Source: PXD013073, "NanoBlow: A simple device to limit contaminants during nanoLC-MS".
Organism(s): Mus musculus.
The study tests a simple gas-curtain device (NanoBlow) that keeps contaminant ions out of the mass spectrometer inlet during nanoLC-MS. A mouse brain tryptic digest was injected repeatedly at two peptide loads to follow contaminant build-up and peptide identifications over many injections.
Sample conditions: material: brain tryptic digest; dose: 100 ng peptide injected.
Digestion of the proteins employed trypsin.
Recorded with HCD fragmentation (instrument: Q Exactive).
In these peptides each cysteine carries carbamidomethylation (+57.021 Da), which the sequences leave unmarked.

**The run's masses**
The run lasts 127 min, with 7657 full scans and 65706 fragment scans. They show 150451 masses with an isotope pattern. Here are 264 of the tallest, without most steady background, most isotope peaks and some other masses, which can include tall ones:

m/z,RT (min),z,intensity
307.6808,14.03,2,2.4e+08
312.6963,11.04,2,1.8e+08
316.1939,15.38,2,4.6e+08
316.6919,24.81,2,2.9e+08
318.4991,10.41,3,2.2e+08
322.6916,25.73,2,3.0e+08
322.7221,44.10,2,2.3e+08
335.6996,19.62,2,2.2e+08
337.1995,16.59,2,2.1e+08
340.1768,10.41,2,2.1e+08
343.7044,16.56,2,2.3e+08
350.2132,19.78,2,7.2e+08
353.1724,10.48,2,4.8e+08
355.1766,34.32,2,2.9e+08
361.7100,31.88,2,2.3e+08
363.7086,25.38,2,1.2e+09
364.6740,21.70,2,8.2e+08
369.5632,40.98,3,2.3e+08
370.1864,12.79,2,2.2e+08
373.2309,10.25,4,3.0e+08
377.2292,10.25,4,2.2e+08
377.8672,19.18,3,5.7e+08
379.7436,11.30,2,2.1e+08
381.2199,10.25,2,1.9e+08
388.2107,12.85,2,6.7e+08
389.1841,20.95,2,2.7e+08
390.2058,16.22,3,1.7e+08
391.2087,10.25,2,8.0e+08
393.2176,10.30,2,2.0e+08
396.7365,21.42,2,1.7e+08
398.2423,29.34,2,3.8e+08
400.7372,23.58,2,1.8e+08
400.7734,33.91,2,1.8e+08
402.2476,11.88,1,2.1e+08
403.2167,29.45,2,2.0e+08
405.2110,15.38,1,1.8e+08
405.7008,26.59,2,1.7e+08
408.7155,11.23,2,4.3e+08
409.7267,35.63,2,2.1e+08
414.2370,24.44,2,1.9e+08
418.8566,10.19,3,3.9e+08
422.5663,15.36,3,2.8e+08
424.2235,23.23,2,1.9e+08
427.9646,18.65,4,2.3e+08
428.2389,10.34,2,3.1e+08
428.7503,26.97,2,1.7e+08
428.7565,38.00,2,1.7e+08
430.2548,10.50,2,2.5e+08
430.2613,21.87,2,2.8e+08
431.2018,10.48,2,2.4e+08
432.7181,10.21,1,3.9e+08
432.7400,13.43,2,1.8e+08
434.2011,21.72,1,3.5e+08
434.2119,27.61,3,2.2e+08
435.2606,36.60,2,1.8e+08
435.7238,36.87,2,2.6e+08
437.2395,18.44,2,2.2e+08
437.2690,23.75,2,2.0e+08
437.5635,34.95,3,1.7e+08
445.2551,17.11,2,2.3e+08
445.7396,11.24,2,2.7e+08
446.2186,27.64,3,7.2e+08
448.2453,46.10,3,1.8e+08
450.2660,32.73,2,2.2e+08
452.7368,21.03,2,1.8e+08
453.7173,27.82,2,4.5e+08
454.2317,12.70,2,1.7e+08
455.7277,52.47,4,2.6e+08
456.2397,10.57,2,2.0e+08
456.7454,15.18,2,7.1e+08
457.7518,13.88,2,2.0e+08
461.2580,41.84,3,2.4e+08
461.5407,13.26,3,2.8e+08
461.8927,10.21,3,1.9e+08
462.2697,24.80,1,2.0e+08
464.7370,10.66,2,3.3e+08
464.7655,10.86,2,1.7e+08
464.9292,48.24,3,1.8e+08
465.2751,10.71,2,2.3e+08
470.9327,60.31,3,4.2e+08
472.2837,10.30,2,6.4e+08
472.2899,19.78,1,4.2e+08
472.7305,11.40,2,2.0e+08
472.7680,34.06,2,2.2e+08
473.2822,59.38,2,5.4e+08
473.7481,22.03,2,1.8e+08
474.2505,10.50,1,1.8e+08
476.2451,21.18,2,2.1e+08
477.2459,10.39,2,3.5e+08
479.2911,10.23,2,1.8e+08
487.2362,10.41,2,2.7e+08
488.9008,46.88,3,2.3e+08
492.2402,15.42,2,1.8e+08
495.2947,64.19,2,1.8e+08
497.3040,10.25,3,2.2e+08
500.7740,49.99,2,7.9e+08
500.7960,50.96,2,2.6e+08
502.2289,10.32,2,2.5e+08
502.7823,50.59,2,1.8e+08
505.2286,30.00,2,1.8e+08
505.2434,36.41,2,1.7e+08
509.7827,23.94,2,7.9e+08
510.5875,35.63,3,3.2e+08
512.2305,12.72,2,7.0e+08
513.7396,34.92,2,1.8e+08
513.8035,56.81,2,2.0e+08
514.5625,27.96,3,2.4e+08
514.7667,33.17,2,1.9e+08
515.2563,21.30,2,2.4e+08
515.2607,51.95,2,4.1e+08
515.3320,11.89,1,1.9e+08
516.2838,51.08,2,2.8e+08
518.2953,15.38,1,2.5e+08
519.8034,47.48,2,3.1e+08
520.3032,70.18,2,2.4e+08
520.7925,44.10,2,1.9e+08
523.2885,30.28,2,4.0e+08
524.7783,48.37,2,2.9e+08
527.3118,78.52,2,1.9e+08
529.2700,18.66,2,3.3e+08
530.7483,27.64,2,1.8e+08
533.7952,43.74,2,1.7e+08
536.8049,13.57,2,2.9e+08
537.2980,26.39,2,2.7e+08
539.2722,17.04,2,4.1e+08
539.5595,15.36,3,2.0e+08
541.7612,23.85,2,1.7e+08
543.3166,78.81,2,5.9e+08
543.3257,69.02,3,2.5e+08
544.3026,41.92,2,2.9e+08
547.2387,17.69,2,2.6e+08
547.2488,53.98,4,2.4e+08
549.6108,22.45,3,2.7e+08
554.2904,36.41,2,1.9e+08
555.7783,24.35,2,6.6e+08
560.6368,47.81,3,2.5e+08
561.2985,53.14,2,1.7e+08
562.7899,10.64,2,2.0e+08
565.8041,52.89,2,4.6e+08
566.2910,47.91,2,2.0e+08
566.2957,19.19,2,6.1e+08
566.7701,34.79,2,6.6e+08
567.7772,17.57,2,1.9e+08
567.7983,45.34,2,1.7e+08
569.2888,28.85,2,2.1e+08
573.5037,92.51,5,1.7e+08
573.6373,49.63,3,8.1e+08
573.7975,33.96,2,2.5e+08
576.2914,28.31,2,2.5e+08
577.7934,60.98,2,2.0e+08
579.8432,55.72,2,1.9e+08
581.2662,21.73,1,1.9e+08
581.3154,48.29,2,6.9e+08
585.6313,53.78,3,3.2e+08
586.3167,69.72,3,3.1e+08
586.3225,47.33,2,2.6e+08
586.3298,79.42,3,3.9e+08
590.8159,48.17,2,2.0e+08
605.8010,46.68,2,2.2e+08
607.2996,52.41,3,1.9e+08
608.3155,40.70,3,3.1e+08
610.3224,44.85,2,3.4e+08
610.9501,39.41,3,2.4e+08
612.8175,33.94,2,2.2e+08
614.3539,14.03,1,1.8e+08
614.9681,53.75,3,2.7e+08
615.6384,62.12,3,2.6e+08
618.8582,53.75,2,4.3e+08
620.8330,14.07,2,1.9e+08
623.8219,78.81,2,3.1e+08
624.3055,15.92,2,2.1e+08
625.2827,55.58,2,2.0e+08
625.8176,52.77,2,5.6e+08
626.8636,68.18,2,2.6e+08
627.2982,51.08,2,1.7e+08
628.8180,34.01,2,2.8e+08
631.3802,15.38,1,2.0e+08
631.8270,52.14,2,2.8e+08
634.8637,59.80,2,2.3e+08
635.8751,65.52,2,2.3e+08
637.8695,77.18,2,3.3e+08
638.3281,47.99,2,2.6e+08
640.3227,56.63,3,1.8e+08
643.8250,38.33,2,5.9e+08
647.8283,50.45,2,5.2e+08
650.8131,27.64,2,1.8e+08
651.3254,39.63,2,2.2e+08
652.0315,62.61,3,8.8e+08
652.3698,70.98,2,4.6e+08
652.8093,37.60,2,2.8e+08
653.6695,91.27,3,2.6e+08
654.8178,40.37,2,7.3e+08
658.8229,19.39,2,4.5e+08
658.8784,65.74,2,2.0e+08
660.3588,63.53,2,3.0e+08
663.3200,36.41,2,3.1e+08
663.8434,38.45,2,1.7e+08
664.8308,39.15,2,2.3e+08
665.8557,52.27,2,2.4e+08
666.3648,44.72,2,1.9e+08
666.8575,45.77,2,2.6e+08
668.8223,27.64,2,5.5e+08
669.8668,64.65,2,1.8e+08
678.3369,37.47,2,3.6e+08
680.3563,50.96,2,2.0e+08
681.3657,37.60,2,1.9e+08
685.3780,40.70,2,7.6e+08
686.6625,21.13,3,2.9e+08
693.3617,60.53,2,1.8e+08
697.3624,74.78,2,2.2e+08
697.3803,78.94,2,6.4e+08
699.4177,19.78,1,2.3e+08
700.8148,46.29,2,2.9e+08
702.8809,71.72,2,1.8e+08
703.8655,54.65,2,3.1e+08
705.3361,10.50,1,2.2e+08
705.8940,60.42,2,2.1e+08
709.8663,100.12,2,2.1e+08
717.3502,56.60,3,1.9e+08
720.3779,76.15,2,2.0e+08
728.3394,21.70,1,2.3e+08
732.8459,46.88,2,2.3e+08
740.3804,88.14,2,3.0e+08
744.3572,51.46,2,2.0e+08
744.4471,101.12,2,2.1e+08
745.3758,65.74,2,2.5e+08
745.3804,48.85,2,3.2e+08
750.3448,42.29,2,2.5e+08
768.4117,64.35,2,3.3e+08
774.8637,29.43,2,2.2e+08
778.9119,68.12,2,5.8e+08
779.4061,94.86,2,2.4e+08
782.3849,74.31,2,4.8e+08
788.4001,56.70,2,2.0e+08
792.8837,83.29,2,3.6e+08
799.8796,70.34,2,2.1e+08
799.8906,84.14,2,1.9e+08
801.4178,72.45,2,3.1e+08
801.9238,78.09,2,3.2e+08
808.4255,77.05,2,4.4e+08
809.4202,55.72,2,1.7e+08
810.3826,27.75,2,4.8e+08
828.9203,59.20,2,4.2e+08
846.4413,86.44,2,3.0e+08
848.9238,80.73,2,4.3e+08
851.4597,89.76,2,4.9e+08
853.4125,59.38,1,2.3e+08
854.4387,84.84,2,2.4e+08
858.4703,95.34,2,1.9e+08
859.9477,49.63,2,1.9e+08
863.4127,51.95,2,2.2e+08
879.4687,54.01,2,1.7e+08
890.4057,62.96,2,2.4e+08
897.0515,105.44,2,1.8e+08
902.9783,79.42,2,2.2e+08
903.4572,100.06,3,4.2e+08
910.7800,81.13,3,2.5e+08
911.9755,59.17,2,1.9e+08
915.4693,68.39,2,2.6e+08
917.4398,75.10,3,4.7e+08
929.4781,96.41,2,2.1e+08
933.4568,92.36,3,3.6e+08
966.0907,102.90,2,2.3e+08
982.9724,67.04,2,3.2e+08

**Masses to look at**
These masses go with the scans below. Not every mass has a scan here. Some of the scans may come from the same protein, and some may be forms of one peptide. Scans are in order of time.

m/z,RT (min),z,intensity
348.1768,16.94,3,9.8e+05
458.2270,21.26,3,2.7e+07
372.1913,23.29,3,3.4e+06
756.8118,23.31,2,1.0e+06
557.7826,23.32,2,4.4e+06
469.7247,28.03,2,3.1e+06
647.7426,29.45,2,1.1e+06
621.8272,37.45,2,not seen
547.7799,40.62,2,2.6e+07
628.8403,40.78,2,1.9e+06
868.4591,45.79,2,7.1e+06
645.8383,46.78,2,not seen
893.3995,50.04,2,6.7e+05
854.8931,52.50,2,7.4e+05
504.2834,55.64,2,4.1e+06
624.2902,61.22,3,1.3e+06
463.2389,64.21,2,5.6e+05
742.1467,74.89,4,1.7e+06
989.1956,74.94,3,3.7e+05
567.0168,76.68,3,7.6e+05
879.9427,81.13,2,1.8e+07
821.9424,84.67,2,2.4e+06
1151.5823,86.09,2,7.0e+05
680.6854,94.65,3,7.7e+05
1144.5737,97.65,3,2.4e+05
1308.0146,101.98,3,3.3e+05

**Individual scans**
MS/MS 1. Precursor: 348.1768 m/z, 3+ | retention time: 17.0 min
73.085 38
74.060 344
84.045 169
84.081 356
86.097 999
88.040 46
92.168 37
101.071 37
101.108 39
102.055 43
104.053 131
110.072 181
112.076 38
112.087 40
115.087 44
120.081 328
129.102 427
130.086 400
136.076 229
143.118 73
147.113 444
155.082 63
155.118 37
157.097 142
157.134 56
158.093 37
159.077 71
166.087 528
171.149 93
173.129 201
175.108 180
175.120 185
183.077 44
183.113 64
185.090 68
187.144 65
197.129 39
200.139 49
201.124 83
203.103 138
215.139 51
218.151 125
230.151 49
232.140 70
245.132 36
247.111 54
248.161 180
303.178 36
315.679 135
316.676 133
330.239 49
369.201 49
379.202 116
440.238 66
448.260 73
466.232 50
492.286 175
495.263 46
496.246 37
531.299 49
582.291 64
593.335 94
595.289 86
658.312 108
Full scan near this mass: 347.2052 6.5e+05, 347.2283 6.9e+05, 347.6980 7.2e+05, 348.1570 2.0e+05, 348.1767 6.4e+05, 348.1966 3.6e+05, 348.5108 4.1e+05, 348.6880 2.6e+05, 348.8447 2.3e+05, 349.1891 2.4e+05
Fragment matches: 175.120 y1+ +R, 232.140 y2+ +G, 369.201 y3+ +H, 440.238 y4+ +A, 658.312 y6+ +SM, 185.090 b2+ +PS, 158.093 y1-NH3+, 157.097 a2+, 86.097 immonium L/I, 104.053 immonium M, 110.072 immonium H, 112.087 immonium R-NH3
Proposed sequence: PSSLSMAHGR
ID confidence: 60%
Other candidates: something else (prob. 40%)
Source protein: Protein bassoon (Bsn, O88737), if the peptide is right

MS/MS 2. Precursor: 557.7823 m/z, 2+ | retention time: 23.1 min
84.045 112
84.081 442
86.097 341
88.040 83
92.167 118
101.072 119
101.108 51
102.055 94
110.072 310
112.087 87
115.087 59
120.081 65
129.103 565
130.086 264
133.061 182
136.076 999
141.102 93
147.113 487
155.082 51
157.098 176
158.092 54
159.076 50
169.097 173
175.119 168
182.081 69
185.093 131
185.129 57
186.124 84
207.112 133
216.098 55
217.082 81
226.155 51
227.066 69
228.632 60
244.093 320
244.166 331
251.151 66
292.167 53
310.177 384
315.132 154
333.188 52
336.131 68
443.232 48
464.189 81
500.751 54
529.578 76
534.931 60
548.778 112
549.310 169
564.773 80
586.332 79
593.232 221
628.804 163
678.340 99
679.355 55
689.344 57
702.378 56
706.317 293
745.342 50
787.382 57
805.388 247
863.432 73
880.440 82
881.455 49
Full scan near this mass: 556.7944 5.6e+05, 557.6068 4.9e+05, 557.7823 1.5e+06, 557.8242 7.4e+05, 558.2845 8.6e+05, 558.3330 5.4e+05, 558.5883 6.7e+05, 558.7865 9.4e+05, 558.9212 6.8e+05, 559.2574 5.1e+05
Fragment matches: 147.113 y1+ +K, 464.189 b4+, 593.232 b5+ +E, 706.317 b6+ +I, 805.388 b7+ +V, 130.086 y1-NH3+, 787.382 b7-H2O+, 548.778 precursor-H2O++, 84.045 immonium E-H2O, 84.081 immonium K-NH3, 86.097 immonium L/I, 88.040 immonium D, 101.108 immonium K, 102.055 immonium E, 120.081 immonium F, 136.076 immonium Y
Proposed sequence: SDFNEIVYK
ID confidence: 90%
Source protein: Transmembrane protein 117 (Tmem117, Q8BH18)

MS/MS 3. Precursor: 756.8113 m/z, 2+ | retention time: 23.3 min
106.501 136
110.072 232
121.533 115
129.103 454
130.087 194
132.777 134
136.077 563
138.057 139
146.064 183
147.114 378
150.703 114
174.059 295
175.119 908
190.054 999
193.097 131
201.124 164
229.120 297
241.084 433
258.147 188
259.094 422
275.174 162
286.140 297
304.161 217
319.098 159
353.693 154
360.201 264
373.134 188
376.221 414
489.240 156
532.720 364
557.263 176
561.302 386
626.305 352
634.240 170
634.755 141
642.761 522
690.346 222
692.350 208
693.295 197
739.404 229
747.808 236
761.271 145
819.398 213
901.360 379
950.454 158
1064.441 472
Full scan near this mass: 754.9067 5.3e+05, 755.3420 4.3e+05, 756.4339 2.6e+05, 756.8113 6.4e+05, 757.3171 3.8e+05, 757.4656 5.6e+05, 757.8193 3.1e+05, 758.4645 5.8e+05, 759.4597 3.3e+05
Fragment matches: 175.119 y1+ +R, 360.201 y3+ +QG, 489.240 y4+ +E, 626.305 y5+ +H, 901.360 y7+ +CD, 1064.441 y8+ +Y, 532.720 y8++, 642.761 y10++ +GY, 229.120 b2+ +LD, 286.140 b3+ +G, 634.240 y10-NH3++, 201.124 a2+, 258.147 a3+, 747.808 precursor-H2O++, 110.072 immonium H, 136.077 immonium Y
Proposed sequence: LDGYYCDHEQGR
ID confidence: 99%
Source protein: Disintegrin and metalloproteinase domain-containing protein 11 (Adam11, Q9R1V4)

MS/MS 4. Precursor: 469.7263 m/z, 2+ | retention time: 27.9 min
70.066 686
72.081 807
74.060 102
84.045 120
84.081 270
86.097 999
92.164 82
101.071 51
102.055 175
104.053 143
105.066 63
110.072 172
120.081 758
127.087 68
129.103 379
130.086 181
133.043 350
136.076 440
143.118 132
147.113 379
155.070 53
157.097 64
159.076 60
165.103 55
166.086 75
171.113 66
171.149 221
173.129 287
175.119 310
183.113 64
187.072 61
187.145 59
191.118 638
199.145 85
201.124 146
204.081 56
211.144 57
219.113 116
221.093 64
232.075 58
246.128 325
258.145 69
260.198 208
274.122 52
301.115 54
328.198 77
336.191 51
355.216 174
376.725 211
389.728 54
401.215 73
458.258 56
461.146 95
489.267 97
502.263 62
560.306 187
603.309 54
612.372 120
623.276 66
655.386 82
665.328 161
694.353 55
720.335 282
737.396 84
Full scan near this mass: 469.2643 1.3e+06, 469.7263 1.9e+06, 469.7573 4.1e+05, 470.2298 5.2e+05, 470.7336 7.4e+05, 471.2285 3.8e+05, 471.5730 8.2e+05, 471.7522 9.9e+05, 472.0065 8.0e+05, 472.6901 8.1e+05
Fragment matches: 147.113 y1+ +K, 260.198 y2+ +I, 489.267 y5+ +GGD, 560.306 y6+ +A, 720.335 y7+ +C, 219.113 b2+ +AF, 129.103 y1-H2O+, 130.086 y1-NH3+, 191.118 a2+, 301.115 internal AGGD, 84.081 immonium K-NH3, 86.097 immonium L/I, 120.081 immonium F, 133.043 immonium C(cam)
Proposed sequence: AFCAGGDIK
ID confidence: 99%
Source protein: 3-hydroxyisobutyryl-CoA hydrolase, mitochondrial (Hibch, Q8QZS1)

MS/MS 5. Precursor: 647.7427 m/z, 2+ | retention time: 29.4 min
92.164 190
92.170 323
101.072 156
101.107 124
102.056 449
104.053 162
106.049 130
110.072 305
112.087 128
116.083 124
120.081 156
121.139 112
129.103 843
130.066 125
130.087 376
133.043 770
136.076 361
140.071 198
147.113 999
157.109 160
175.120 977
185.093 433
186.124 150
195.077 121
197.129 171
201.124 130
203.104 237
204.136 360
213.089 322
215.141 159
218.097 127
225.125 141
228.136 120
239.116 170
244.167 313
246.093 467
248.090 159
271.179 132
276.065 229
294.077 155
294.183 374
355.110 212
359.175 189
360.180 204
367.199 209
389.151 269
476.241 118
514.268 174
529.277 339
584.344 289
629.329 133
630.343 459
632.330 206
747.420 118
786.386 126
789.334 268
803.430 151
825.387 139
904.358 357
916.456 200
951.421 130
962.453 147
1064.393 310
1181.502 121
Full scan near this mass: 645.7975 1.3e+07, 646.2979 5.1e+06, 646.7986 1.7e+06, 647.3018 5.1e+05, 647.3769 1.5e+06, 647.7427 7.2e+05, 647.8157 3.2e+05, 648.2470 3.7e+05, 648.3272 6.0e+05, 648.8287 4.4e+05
Fragment matches: 147.113 y1+ +K, 294.183 y2+ +F, 514.268 y4+ +GY, 789.334 y6+ +CD, 904.358 y7+ +D, 1064.393 y8+ +C, 129.103 y1-H2O+, 130.087 y1-NH3+, 213.089 b2-H2O+, 102.056 a1+, 203.104 a2+, 101.107 immonium K, 120.081 immonium F, 133.043 immonium C(cam), 136.076 immonium Y
Proposed sequence: ETCDCDGYFK
ID confidence: 99%
Source protein: MAGUK p55 subfamily member 3 (Mpp3, O88910)

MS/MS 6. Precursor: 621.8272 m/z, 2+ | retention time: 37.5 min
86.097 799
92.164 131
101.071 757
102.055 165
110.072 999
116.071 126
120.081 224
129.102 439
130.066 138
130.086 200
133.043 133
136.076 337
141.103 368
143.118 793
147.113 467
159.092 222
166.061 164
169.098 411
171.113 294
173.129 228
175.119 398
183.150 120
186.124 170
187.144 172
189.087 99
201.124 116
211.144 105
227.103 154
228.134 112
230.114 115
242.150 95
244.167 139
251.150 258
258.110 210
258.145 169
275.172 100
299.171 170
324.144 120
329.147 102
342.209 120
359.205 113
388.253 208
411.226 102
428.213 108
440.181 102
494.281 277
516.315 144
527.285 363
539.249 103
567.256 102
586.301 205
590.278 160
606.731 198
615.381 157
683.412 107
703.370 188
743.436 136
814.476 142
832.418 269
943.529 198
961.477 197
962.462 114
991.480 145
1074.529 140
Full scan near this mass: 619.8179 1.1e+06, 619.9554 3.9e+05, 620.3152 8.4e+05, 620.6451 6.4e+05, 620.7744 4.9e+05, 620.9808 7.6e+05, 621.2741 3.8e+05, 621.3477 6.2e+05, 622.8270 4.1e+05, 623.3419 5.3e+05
Fragment matches: 175.119 y1+ +R, 359.205 y3+ +PS, 703.370 y7+, 832.418 y8+ +E, 961.477 y9+ +E, 1074.529 y10+ +L, 586.301 y11++ +P, 169.098 b2+ +AP, 411.226 b4+ +LE, 141.103 a2+, 258.145 internal GSL, 86.097 immonium L/I, 102.055 immonium E
Proposed sequence: APLEEGSLSPSR
ID confidence: 99%
Source protein: Raftlin-2 (Rftn2, Q8CHX7)

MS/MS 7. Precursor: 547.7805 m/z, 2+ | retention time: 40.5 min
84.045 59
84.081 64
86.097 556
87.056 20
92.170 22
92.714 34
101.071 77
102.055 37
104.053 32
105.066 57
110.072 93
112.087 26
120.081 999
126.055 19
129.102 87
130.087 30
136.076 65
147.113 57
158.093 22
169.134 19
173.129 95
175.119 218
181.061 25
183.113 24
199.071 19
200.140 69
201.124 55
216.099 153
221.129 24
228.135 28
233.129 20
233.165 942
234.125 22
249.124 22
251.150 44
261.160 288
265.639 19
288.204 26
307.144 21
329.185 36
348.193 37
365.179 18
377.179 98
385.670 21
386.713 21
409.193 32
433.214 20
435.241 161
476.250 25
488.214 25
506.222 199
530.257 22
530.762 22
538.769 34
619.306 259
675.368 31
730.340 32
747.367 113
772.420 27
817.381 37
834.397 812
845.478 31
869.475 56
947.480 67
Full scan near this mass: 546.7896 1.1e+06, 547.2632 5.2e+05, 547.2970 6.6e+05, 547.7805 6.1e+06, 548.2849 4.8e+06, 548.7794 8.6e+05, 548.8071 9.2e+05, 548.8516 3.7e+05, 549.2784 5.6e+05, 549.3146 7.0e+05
Fragment matches: 175.119 y1+ +R, 377.179 y3+ +SD, 506.222 y4+ +E, 619.306 y5+ +I, 747.367 y6+ +Q, 834.397 y7+ +S, 947.480 y8+ +L, 261.160 b2+ +FL, 348.193 b3+ +S, 476.250 b4+ +Q, 158.093 y1-NH3+, 488.214 y4-H2O+, 730.340 y6-NH3+, 365.179 y6-H2O++, 409.193 y7-NH3++, 233.165 a2+, 538.769 precursor-H2O++, 173.129 internal LS-CO, 183.113 internal LS-H2O, 201.124 internal LS, 216.099 internal SQ, 329.185 internal LSQ, 84.045 immonium E-H2O, 86.097 immonium L/I, 101.071 immonium Q, 102.055 immonium E, 112.087 immonium R-NH3, 120.081 immonium F
Proposed sequence: FLSQIESDR
ID confidence: 99%
Source protein: Hexokinase-1 (Hk1, P17710) (or a close relative)

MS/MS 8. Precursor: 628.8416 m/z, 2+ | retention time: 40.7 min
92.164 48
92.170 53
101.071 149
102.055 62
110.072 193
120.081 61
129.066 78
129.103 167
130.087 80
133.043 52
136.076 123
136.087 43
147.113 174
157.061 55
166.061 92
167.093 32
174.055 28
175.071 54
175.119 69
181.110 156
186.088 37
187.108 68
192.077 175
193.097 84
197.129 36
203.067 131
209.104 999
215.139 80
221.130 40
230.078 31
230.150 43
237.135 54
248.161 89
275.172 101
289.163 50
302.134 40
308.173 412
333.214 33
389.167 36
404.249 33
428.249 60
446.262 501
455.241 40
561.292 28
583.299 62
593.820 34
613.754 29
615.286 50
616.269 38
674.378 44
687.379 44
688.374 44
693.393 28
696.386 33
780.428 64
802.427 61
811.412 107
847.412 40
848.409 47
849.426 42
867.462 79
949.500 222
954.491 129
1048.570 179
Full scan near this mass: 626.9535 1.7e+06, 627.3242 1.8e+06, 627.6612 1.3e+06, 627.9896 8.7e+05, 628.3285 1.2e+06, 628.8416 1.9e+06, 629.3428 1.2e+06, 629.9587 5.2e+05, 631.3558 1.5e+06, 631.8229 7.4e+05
Fragment matches: 147.113 y1+ +K, 248.161 y2+ +T, 446.262 y4+ +PT, 561.292 y5+ +D, 674.378 y6+ +I, 802.427 y7+ +Q, 949.500 y8+ +F, 1048.570 y9+ +V, 209.104 b2+ +AH, 308.173 b3+ +V, 455.241 b4+ +F, 583.299 b5+ +Q, 696.386 b6+ +I, 811.412 b7+ +D, 129.103 y1-H2O+, 130.087 y1-NH3+, 230.150 y2-H2O+, 428.249 y4-H2O+, 181.110 a2+, 237.135 internal HV, 101.071 immonium Q, 110.072 immonium H, 120.081 immonium F
Proposed sequence: AHVFQIDPTTK
ID confidence: 99%
Source protein: Homer protein homolog 3 (Homer3, Q99JP6)

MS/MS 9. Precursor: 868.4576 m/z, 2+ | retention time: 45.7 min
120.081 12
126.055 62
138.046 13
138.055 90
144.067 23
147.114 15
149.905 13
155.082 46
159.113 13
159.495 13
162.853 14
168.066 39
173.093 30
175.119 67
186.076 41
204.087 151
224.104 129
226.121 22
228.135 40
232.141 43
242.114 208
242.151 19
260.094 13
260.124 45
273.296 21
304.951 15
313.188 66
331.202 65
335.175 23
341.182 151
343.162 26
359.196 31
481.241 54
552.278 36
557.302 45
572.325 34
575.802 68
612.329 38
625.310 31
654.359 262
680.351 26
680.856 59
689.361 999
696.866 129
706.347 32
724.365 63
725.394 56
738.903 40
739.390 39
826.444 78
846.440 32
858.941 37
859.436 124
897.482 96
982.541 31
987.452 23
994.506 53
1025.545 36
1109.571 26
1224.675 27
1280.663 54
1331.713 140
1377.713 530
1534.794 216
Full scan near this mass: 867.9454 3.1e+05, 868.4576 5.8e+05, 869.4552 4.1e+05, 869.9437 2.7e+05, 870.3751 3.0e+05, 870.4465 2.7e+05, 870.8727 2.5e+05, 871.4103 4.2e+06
Fragment matches: 175.119 y1+ +R, 232.141 y2+ +G, 557.302 y5+ +PEV, 654.359 y6+ +P, 725.394 y7+ +A, 826.444 y8+ +T, 897.482 y9+ +A, 1025.545 y10+ +Q, 612.329 y12++ +PT, 1280.663 y13+ +G, 1377.713 y14+ +P, 689.361 y14++, 738.903 y15++ +V, 173.093 b2+ +AT, 260.124 b3+ +S, 359.196 b4+ +V, 1109.571 y11-NH3+, 680.351 y14-H2O++, 680.856 y14-NH3++, 155.082 b2-H2O+, 242.114 b3-H2O+, 341.182 b4-H2O+, 481.241 internal PGPTQ, 552.278 internal PGPTQA
Proposed sequence: ATSVPGPTQATAPPEVGR
ID confidence: 99%
Source protein: Protein bassoon (Bsn, O88737)

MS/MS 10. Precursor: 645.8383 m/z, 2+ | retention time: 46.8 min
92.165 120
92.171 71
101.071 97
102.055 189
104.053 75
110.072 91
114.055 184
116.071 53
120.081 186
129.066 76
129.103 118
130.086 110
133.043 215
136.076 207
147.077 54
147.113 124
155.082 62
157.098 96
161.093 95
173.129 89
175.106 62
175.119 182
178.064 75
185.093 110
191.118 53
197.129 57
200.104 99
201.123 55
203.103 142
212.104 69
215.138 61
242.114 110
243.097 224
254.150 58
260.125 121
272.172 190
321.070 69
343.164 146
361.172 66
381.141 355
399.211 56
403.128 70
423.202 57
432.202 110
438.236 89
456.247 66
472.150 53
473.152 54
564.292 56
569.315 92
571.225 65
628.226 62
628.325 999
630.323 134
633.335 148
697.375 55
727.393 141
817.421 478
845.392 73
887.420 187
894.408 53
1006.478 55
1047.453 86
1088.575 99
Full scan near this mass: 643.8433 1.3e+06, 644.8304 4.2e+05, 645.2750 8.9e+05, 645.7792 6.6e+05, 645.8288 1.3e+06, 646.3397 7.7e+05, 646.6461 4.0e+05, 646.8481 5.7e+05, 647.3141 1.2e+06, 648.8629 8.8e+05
Fragment matches: 147.113 y1+ +K, 633.335 y5+, 817.421 y7+ +PS, 1088.575 y10+ +GTL, 203.103 b2+ +TT, 260.125 b3+ +G, 361.172 b4+ +T, 129.103 y1-H2O+, 130.086 y1-NH3+, 185.093 b2-H2O+, 242.114 b3-H2O+, 343.164 b4-H2O+, 456.247 b5-H2O+, 175.106 a2+, 101.071 immonium Q, 120.081 immonium F
Proposed sequence: TTGTLPSPQNFK
ID confidence: 99%
Source protein: MAGUK p55 subfamily member 3 (Mpp3, O88910)

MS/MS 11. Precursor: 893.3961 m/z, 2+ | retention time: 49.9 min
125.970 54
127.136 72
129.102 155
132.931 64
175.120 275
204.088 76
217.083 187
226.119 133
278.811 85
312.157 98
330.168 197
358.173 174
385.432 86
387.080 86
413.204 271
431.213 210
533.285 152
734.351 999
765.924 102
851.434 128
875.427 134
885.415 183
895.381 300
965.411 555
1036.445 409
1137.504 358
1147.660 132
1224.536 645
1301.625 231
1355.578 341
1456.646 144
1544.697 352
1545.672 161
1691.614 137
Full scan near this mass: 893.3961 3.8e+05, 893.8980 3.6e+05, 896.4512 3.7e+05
Fragment matches: 175.120 y1+ +R, 734.351 y6+, 965.411 y8+ +AC, 1137.504 y10+ +TA, 1224.536 y11+ +S, 1355.578 y12+ +M, 217.083 b2+ +TD, 330.168 b3+ +L, 431.213 b4+ +T, 312.157 b3-H2O+, 413.204 b4-H2O+
Proposed sequence: TDLTMSTAACPPSYDR
ID confidence: 99%
Source protein: Sodium channel protein type 1 subunit alpha (Scn1a, A2APX8)

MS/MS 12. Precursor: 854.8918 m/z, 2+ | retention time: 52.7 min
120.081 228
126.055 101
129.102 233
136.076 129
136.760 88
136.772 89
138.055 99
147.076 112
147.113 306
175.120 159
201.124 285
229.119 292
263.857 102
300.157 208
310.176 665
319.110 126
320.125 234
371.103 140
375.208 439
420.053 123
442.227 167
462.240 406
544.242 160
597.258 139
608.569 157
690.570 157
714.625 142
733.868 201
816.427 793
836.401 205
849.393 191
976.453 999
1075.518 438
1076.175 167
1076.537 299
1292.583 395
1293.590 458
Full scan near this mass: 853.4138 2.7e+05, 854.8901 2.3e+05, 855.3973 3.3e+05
Fragment matches: 147.113 y1+ +K, 375.208 y3+ +PM, 462.240 y4+ +S, 816.427 y8+, 976.453 y9+ +C, 1075.518 y10+ +V, 1292.583 y12+ +GC, 229.119 b2+ +LD, 129.102 y1-H2O+, 201.124 a2+, 319.110 internal TGC, 442.227 internal PSGLS, 1293.590 y12+ M+1
Proposed sequence: LDSTGCVCPSGLSPMK
ID confidence: 99%
Source protein: Astrotactin-1 (Astn1, Q61137)

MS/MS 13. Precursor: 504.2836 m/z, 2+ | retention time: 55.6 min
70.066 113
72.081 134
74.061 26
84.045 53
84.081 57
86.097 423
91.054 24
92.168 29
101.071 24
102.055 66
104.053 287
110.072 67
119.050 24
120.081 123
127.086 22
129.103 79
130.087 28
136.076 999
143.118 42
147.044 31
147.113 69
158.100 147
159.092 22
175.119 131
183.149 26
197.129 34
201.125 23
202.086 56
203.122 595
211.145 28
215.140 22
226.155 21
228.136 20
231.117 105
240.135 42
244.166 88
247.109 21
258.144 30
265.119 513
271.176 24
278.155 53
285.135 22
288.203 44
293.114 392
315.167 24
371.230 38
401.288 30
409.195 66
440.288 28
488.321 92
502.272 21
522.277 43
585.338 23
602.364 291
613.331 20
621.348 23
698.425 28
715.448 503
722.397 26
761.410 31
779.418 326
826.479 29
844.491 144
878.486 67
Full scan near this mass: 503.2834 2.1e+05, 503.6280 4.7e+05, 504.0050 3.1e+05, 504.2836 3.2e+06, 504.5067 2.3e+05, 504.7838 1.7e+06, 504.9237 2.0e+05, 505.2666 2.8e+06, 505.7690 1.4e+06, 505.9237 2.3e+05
Fragment matches: 175.119 y1+ +R, 288.203 y2+ +I, 401.288 y3+ +L, 488.321 y4+ +S, 602.364 y5+ +N, 715.448 y6+ +I, 844.491 y7+ +E, 293.114 b2+ +YE, 271.176 y2-NH3+, 585.338 y5-NH3+, 698.425 y6-NH3+, 826.479 y7-H2O+, 265.119 a2+, 201.125 internal SL, 228.136 internal IN, 315.167 internal INS, 84.045 immonium E-H2O, 86.097 immonium L/I, 102.055 immonium E, 136.076 immonium Y
Proposed sequence: YEINSLIR
ID confidence: 99%
Source protein: Versican core protein (Vcan, Q62059)
Probable co-eluting peptide: MVGTVIMMK, 2+, precursor 505.27. Ions: 147.113 y1+, 231.117 b2+, 278.155 y2+, 409.195 y3+, 522.277 y4+, 621.348 y5+, 722.397 y6+, 779.418 y7+, 878.486 y8+

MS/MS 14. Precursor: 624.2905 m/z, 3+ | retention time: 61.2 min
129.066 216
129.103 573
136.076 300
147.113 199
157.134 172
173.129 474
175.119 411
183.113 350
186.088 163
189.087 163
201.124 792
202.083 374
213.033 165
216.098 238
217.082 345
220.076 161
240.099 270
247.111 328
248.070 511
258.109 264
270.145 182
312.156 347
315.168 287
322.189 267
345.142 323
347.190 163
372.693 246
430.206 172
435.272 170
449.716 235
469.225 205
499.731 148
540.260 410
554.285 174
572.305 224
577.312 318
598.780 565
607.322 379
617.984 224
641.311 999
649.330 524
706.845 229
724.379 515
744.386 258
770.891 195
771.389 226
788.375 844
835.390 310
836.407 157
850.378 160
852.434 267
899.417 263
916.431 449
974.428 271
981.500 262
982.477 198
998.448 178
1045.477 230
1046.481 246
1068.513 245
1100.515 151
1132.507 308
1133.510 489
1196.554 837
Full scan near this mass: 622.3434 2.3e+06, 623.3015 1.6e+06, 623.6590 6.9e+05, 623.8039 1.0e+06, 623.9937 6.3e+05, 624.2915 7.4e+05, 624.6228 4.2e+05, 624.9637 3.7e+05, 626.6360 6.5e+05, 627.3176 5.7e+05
Fragment matches: 175.119 y1+ +R, 835.390 y7+, 998.448 y8+ +Y, 499.731 y8++, 1196.554 y10+ +PT, 598.780 y10++, 248.070 b2+ +SC, 220.076 a2+, 136.076 immonium Y
Proposed sequence: SCLSNLPTYSGHFTMR
ID confidence: 90%
Source protein: Glutamate receptor ionotropic, NMDA 2A (Grin2a, P35436)

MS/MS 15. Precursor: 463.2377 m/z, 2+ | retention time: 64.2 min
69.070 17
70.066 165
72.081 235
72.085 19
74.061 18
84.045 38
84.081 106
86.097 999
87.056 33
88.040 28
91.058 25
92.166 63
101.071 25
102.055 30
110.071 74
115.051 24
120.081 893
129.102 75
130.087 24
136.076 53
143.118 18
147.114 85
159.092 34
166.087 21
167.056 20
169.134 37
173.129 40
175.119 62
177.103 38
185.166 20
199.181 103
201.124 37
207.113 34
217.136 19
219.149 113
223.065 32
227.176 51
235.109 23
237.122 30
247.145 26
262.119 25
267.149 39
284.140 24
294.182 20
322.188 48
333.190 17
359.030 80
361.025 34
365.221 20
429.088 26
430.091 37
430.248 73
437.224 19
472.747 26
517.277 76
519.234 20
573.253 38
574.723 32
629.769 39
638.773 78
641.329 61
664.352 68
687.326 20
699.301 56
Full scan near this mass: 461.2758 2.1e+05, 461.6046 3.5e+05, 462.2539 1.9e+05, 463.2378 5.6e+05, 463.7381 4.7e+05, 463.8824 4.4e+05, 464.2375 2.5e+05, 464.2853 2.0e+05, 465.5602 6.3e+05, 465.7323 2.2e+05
Fragment matches: 147.114 y1+ +K, 333.190 y2+ +W, 430.248 y3+ +P, 517.277 y4+ +S, 664.352 y5+ +F, 115.051 b2+ +GG, 262.119 b3+ +F, 129.102 y1-H2O+, 130.087 y1-NH3+, 87.056 a2+, 70.066 immonium P, 84.081 immonium K-NH3, 120.081 immonium F, 159.092 immonium W
Proposed sequence: GGFFSPWK
ID confidence: 99%
Source protein: Membrane-associated guanylate kinase, WW and PDZ domain-containing protein 2 (Magi2, Q9WVQ1)

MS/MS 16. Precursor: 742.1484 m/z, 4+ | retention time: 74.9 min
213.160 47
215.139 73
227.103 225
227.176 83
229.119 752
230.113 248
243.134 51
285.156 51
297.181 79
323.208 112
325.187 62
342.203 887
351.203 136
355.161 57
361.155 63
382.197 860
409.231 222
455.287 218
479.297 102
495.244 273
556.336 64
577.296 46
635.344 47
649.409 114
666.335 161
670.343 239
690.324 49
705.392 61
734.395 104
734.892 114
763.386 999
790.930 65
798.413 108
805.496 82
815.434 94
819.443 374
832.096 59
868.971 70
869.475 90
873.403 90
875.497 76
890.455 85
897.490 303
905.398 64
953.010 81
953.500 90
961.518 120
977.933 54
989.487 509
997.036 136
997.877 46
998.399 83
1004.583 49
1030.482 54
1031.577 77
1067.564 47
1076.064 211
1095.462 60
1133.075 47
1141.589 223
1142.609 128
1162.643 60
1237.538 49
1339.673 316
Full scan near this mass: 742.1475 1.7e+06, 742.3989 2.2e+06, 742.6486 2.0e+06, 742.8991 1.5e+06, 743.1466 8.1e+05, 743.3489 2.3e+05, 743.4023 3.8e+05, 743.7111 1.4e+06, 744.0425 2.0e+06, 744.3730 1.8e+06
Fragment matches: 409.231 y3+ +PHR, 666.335 y6+ +GAE, 763.386 y7+ +P, 382.197 y7++, 989.487 y9+ +PE, 495.244 y9++, 1339.673 y13+, 670.343 y13++, 734.395 y14++ +K, 790.930 y15++ +L, 819.443 y16++ +G, 868.971 y17++ +V, 897.490 y18++ +G, 961.518 y19++ +Q, 997.036 y20++ +A, 1076.064 y22++ +GT, 1141.589 y23++ +M, 229.119 b2+ +DI, 342.203 b3+ +L, 455.287 b4+ +I, 556.336 b5+ +T, 815.434 b7+ +QM, 953.010 y19-NH3++, 1067.564 y22-NH3++, 1133.075 y23-NH3++, 798.413 b7-NH3+, 215.139 internal IT, 227.103 internal PE, 227.176 internal IL, 230.113 internal TQ, 285.156 internal QGV, 351.203 internal PGPV, 355.161 internal EPGA, 361.155 internal TQM, 577.296 internal PGPVPE, 734.892 y14++ M+1, 869.475 y17++ M+1
Proposed sequence: DILITQMGTAQGVGLKPGPVPEPGAEPHR
ID confidence: 99%
Source protein: Protein bassoon (Bsn, O88737)

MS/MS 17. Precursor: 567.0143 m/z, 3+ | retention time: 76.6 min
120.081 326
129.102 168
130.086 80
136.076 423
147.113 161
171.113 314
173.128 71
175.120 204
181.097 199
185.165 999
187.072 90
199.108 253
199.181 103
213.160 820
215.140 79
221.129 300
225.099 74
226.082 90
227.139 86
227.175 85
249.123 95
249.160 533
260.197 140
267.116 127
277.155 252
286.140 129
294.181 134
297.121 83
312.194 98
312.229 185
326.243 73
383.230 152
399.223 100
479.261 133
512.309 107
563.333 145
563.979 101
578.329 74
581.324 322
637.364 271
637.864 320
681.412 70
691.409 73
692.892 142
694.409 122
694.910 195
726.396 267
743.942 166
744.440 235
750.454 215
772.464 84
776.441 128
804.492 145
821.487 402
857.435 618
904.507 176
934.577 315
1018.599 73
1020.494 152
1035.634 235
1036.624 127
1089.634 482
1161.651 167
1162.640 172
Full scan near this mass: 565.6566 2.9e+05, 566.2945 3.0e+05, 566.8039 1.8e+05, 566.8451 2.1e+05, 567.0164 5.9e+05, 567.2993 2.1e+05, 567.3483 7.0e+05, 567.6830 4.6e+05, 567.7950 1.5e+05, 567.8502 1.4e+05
Fragment matches: 147.113 y1+ +K, 260.197 y2+ +L, 776.441 y6+, 904.507 y8+ +GA, 1161.651 y11+ +GSL, 581.324 y11++, 637.864 y12++ +I, 694.409 y13++ +L, 743.942 y14++ +V, 213.160 b2+ +LV, 312.229 b3+ +V, 129.102 y1-H2O+, 130.086 y1-NH3+, 185.165 a2+, 326.243 internal VLI, 694.910 y13++ M+1, 744.440 y14++ M+1
Proposed sequence: LVVLIGSLGAHLHELK
ID confidence: 99%
Source protein: MAGUK p55 subfamily member 3 (Mpp3, O88910)

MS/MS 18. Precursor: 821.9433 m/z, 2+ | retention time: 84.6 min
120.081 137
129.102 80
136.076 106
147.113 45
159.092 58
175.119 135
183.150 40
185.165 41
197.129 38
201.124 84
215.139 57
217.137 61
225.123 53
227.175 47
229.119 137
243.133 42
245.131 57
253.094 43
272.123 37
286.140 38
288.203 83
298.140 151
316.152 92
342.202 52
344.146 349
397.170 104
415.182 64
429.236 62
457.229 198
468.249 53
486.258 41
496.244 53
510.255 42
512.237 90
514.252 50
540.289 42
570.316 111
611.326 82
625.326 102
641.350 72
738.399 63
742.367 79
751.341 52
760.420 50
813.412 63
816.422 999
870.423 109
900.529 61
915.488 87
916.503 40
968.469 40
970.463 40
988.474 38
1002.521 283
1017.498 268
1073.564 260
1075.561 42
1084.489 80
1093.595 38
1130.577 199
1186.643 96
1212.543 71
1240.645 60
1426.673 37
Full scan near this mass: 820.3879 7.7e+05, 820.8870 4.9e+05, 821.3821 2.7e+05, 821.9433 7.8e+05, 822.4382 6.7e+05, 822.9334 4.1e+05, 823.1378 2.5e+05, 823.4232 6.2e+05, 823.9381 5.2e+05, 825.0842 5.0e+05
Fragment matches: 175.119 y1+ +R, 816.422 y8+, 915.488 y9+ +V, 1002.521 y10+ +S, 1073.564 y11+ +A, 1186.643 y12+ +L, 229.119 b2+ +DL, 344.146 b3+ +D, 457.229 b4+ +L, 570.316 b5+ +L, 641.350 b6+ +A, 201.124 a2+, 316.152 a3+, 429.236 a4+, 197.129 internal VP, 227.175 internal LL, 272.123 internal SPS, 342.202 internal LDL
Proposed sequence: DLDLLASVPSPSSVSR
ID confidence: 99%
Source protein: Stromal membrane-associated protein 2 (Smap2, Q7TN29)

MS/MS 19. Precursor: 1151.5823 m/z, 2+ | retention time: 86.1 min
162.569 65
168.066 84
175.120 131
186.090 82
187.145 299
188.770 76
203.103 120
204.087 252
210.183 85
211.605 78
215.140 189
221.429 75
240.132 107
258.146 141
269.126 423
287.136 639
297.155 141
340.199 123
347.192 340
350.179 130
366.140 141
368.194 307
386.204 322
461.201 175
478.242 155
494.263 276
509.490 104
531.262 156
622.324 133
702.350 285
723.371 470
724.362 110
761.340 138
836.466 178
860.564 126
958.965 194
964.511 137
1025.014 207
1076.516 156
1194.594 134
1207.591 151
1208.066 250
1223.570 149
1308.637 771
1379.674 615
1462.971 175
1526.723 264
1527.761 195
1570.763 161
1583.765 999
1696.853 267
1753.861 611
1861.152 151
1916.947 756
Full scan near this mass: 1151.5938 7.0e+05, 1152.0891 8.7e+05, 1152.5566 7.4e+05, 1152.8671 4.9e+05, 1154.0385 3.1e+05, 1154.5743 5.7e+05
Fragment matches: 347.192 y3+ +AEK, 494.263 y4+ +F, 622.324 y5+ +Q, 723.371 y6+ +T, 836.466 y7+ +L, 964.511 y8+ +Q, 1308.637 y11+ +SEQ, 1379.674 y12+ +A, 1526.723 y13+ +F, 1583.765 y14+ +G, 1696.853 y15+ +L, 1753.861 y16+ +G, 1916.947 y17+ +Y, 958.965 y17++, 186.090 b2+ +AN, 287.136 b3+ +T, 386.204 b4+ +V, 258.146 y2-H2O+, 269.126 b3-H2O+, 368.194 b4-H2O+, 531.262 b5-H2O+, 702.350 b7-NH3+, 187.145 internal LT-CO, 215.140 internal LT
Proposed sequence: ANTVYGLGFASEQQLTQFAEK
ID confidence: 99%
Source protein: Homer protein homolog 3 (Homer3, Q99JP6)

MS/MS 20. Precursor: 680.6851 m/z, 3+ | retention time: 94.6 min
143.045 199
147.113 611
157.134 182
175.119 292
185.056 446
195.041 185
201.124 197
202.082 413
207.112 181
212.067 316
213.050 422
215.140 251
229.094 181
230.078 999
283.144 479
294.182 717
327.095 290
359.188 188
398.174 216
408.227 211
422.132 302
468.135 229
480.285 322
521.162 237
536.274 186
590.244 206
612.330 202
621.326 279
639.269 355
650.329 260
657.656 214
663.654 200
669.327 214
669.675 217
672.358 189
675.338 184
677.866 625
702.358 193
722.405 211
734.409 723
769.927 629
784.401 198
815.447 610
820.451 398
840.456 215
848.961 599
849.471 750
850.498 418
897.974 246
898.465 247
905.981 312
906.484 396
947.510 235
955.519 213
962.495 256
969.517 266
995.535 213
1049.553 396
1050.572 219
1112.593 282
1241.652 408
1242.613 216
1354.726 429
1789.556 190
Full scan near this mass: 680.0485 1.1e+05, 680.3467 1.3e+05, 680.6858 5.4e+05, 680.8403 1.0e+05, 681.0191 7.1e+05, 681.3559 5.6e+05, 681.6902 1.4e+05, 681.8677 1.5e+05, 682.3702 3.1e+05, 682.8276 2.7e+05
Fragment matches: 147.113 y1+ +K, 294.182 y2+ +F, 480.285 y4+ +SV, 722.405 y6+ +EL, 850.498 y7+ +K, 1112.593 y9+ +FD, 1241.652 y10+ +E, 621.326 y10++, 1354.726 y11+ +L, 677.866 y11++, 734.409 y12++ +L, 769.927 y13++ +A, 820.451 y14++ +T, 848.961 y15++ +G, 905.981 y16++ +N, 230.078 b2+ +DN, 947.510 y8-H2O+, 840.456 y15-NH3++, 212.067 b2-H2O+, 213.050 b2-NH3+, 327.095 b3-NH3+, 202.082 a2+, 201.124 internal LS, 229.094 internal NN, 906.484 y16++ M+1
Proposed sequence: DNNGTALLEFDKELSVFK
ID confidence: 99%
Source protein: Inositol polyphosphate-5-phosphatase A (Inpp5a, Q7TNC9)

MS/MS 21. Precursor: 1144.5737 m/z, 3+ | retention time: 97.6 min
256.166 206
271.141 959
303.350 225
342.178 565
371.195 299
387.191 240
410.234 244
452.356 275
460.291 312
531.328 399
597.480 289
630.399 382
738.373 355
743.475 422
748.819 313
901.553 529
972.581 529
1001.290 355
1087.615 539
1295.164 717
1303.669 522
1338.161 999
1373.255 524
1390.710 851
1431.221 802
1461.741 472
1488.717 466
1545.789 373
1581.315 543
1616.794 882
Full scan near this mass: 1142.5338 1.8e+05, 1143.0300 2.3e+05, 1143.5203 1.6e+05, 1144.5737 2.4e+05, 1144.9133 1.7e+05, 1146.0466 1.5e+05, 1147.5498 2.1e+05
Fragment matches: 460.291 y4+, 531.328 y5+ +A, 630.399 y6+ +V, 743.475 y7+ +L, 901.553 y9+ +SA, 972.581 y10+ +A, 1087.615 y11+ +D, 1303.669 y13+ +SE, 1390.710 y14+ +S, 1461.741 y15+ +A, 1338.161 y26++, 1431.221 y28++ +SV, 1488.717 y29++ +D, 271.141 b3+ +AQA, 342.178 b4+ +A, 738.373 b8-H2O+, 256.166 internal AAL, 371.195 internal LEQ, 387.191 internal ALDS
Proposed sequence: AQAALDSVSGLEQGHTQYLASSEDASALVAALTR picked at isotope +1
ID confidence: 85%
Other candidates: something else (prob. 15%)
Source protein: Huntingtin-interacting protein 1-related protein (Hip1r, Q9JKY5)

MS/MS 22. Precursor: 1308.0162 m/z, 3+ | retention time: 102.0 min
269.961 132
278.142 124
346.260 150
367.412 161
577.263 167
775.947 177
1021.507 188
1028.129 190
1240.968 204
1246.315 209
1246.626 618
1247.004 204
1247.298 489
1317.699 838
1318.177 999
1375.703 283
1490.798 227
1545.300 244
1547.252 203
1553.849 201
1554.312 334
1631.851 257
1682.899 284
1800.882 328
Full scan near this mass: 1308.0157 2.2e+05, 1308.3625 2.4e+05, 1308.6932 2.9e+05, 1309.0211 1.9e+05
Fragment matches: 1800.882 y14+, 1021.507 y17++ +GLA, 1318.177 y23++, 1375.703 y24++ +D, 1554.312 y27++ +QTQ, 1246.626 y33+++, 1545.300 y27-H2O++
Proposed sequence: ALPEFTGVQTQDPNAVVIGLAPEHFHYQLLN[Deamidated]QAFR
ID confidence: 25%
Other candidates: ALPEFTGVQTQDPNAVVIGLAPEHFHYQLLNQ[Deamidated]AFR (prob. 15%); ALPEFTGVQTQDPNAVVIGLAPEHFHYQ[Deamidated]LLNQAFR (prob. 15%); ALPEFTGVQTQDPNAVVIGLAPEHFHYQLLNQAFR picked at isotope +1 (prob. 5%); something else (prob. 40%)
Source protein: Haloacid dehalogenase-like hydrolase domain-containing protein 2 (Hdhd2, Q3UGR5), if the peptide is right

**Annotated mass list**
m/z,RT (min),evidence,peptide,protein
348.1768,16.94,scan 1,PSSLSMAHGR (uncertain),"Bsn, if the peptide is right"
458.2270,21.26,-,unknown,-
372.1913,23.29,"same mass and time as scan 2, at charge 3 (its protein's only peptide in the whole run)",SDFNEIVYK,Tmem117 (rests on one peptide)
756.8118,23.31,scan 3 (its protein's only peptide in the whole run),LDGYYCDHEQGR,Adam11 (rests on one peptide)
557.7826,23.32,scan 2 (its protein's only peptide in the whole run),SDFNEIVYK,Tmem117 (rests on one peptide)
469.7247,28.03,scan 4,AFCAGGDIK,Hibch
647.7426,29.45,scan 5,ETCDCDGYFK,Mpp3
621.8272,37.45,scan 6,APLEEGSLSPSR,Rftn2
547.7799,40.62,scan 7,FLSQIESDR,Hk1 (or a close relative)
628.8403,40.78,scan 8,AHVFQIDPTTK,Homer3
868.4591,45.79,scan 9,ATSVPGPTQATAPPEVGR,Bsn
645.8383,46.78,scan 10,TTGTLPSPQNFK,Mpp3
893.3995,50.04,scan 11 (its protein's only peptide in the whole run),TDLTMSTAACPPSYDR,Scn1a (rests on one peptide)
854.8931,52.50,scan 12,LDSTGCVCPSGLSPMK,Astn1
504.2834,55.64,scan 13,YEINSLIR,Vcan
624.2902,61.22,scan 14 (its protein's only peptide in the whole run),SCLSNLPTYSGHFTMR,Grin2a (rests on one peptide)
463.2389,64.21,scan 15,GGFFSPWK,Magi2
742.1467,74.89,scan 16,DILITQMGTAQGVGLKPGPVPEPGAEPHR,Bsn
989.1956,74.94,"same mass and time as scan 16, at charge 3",DILITQMGTAQGVGLKPGPVPEPGAEPHR,Bsn
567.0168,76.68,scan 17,LVVLIGSLGAHLHELK,Mpp3
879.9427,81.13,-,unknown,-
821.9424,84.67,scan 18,DLDLLASVPSPSSVSR,Smap2
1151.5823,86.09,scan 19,ANTVYGLGFASEQQLTQFAEK,Homer3
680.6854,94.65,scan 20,DNNGTALLEFDKELSVFK,Inpp5a
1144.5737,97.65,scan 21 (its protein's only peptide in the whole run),AQAALDSVSGLEQGHTQYLASSEDASALVAALTR picked at isotope +1,Hip1r (rests on one peptide)
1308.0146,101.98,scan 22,ALPEFTGVQTQDPNAVVIGLAPEHFHYQLLN[Deamidated]QAFR (only a guess),"Hdhd2, if the peptide is right"

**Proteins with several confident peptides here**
- Scans 5, 10 and 17: 3 peptides of MAGUK p55 subfamily member 3 (Mpp3, O88910). These scans cover residues 301-312, 323-332 and 387-402 of its 568 residues.
- Scans 8 and 19: 2 peptides of Homer protein homolog 3 (Homer3, Q99JP6). These scans cover residues 14-24 and 85-105 of its 356 residues.
- Scans 9 and 16: 2 peptides of Protein bassoon (Bsn, O88737). These scans cover residues 282-299 and 1820-1848 of its 3942 residues. Scan 1 may belong here too.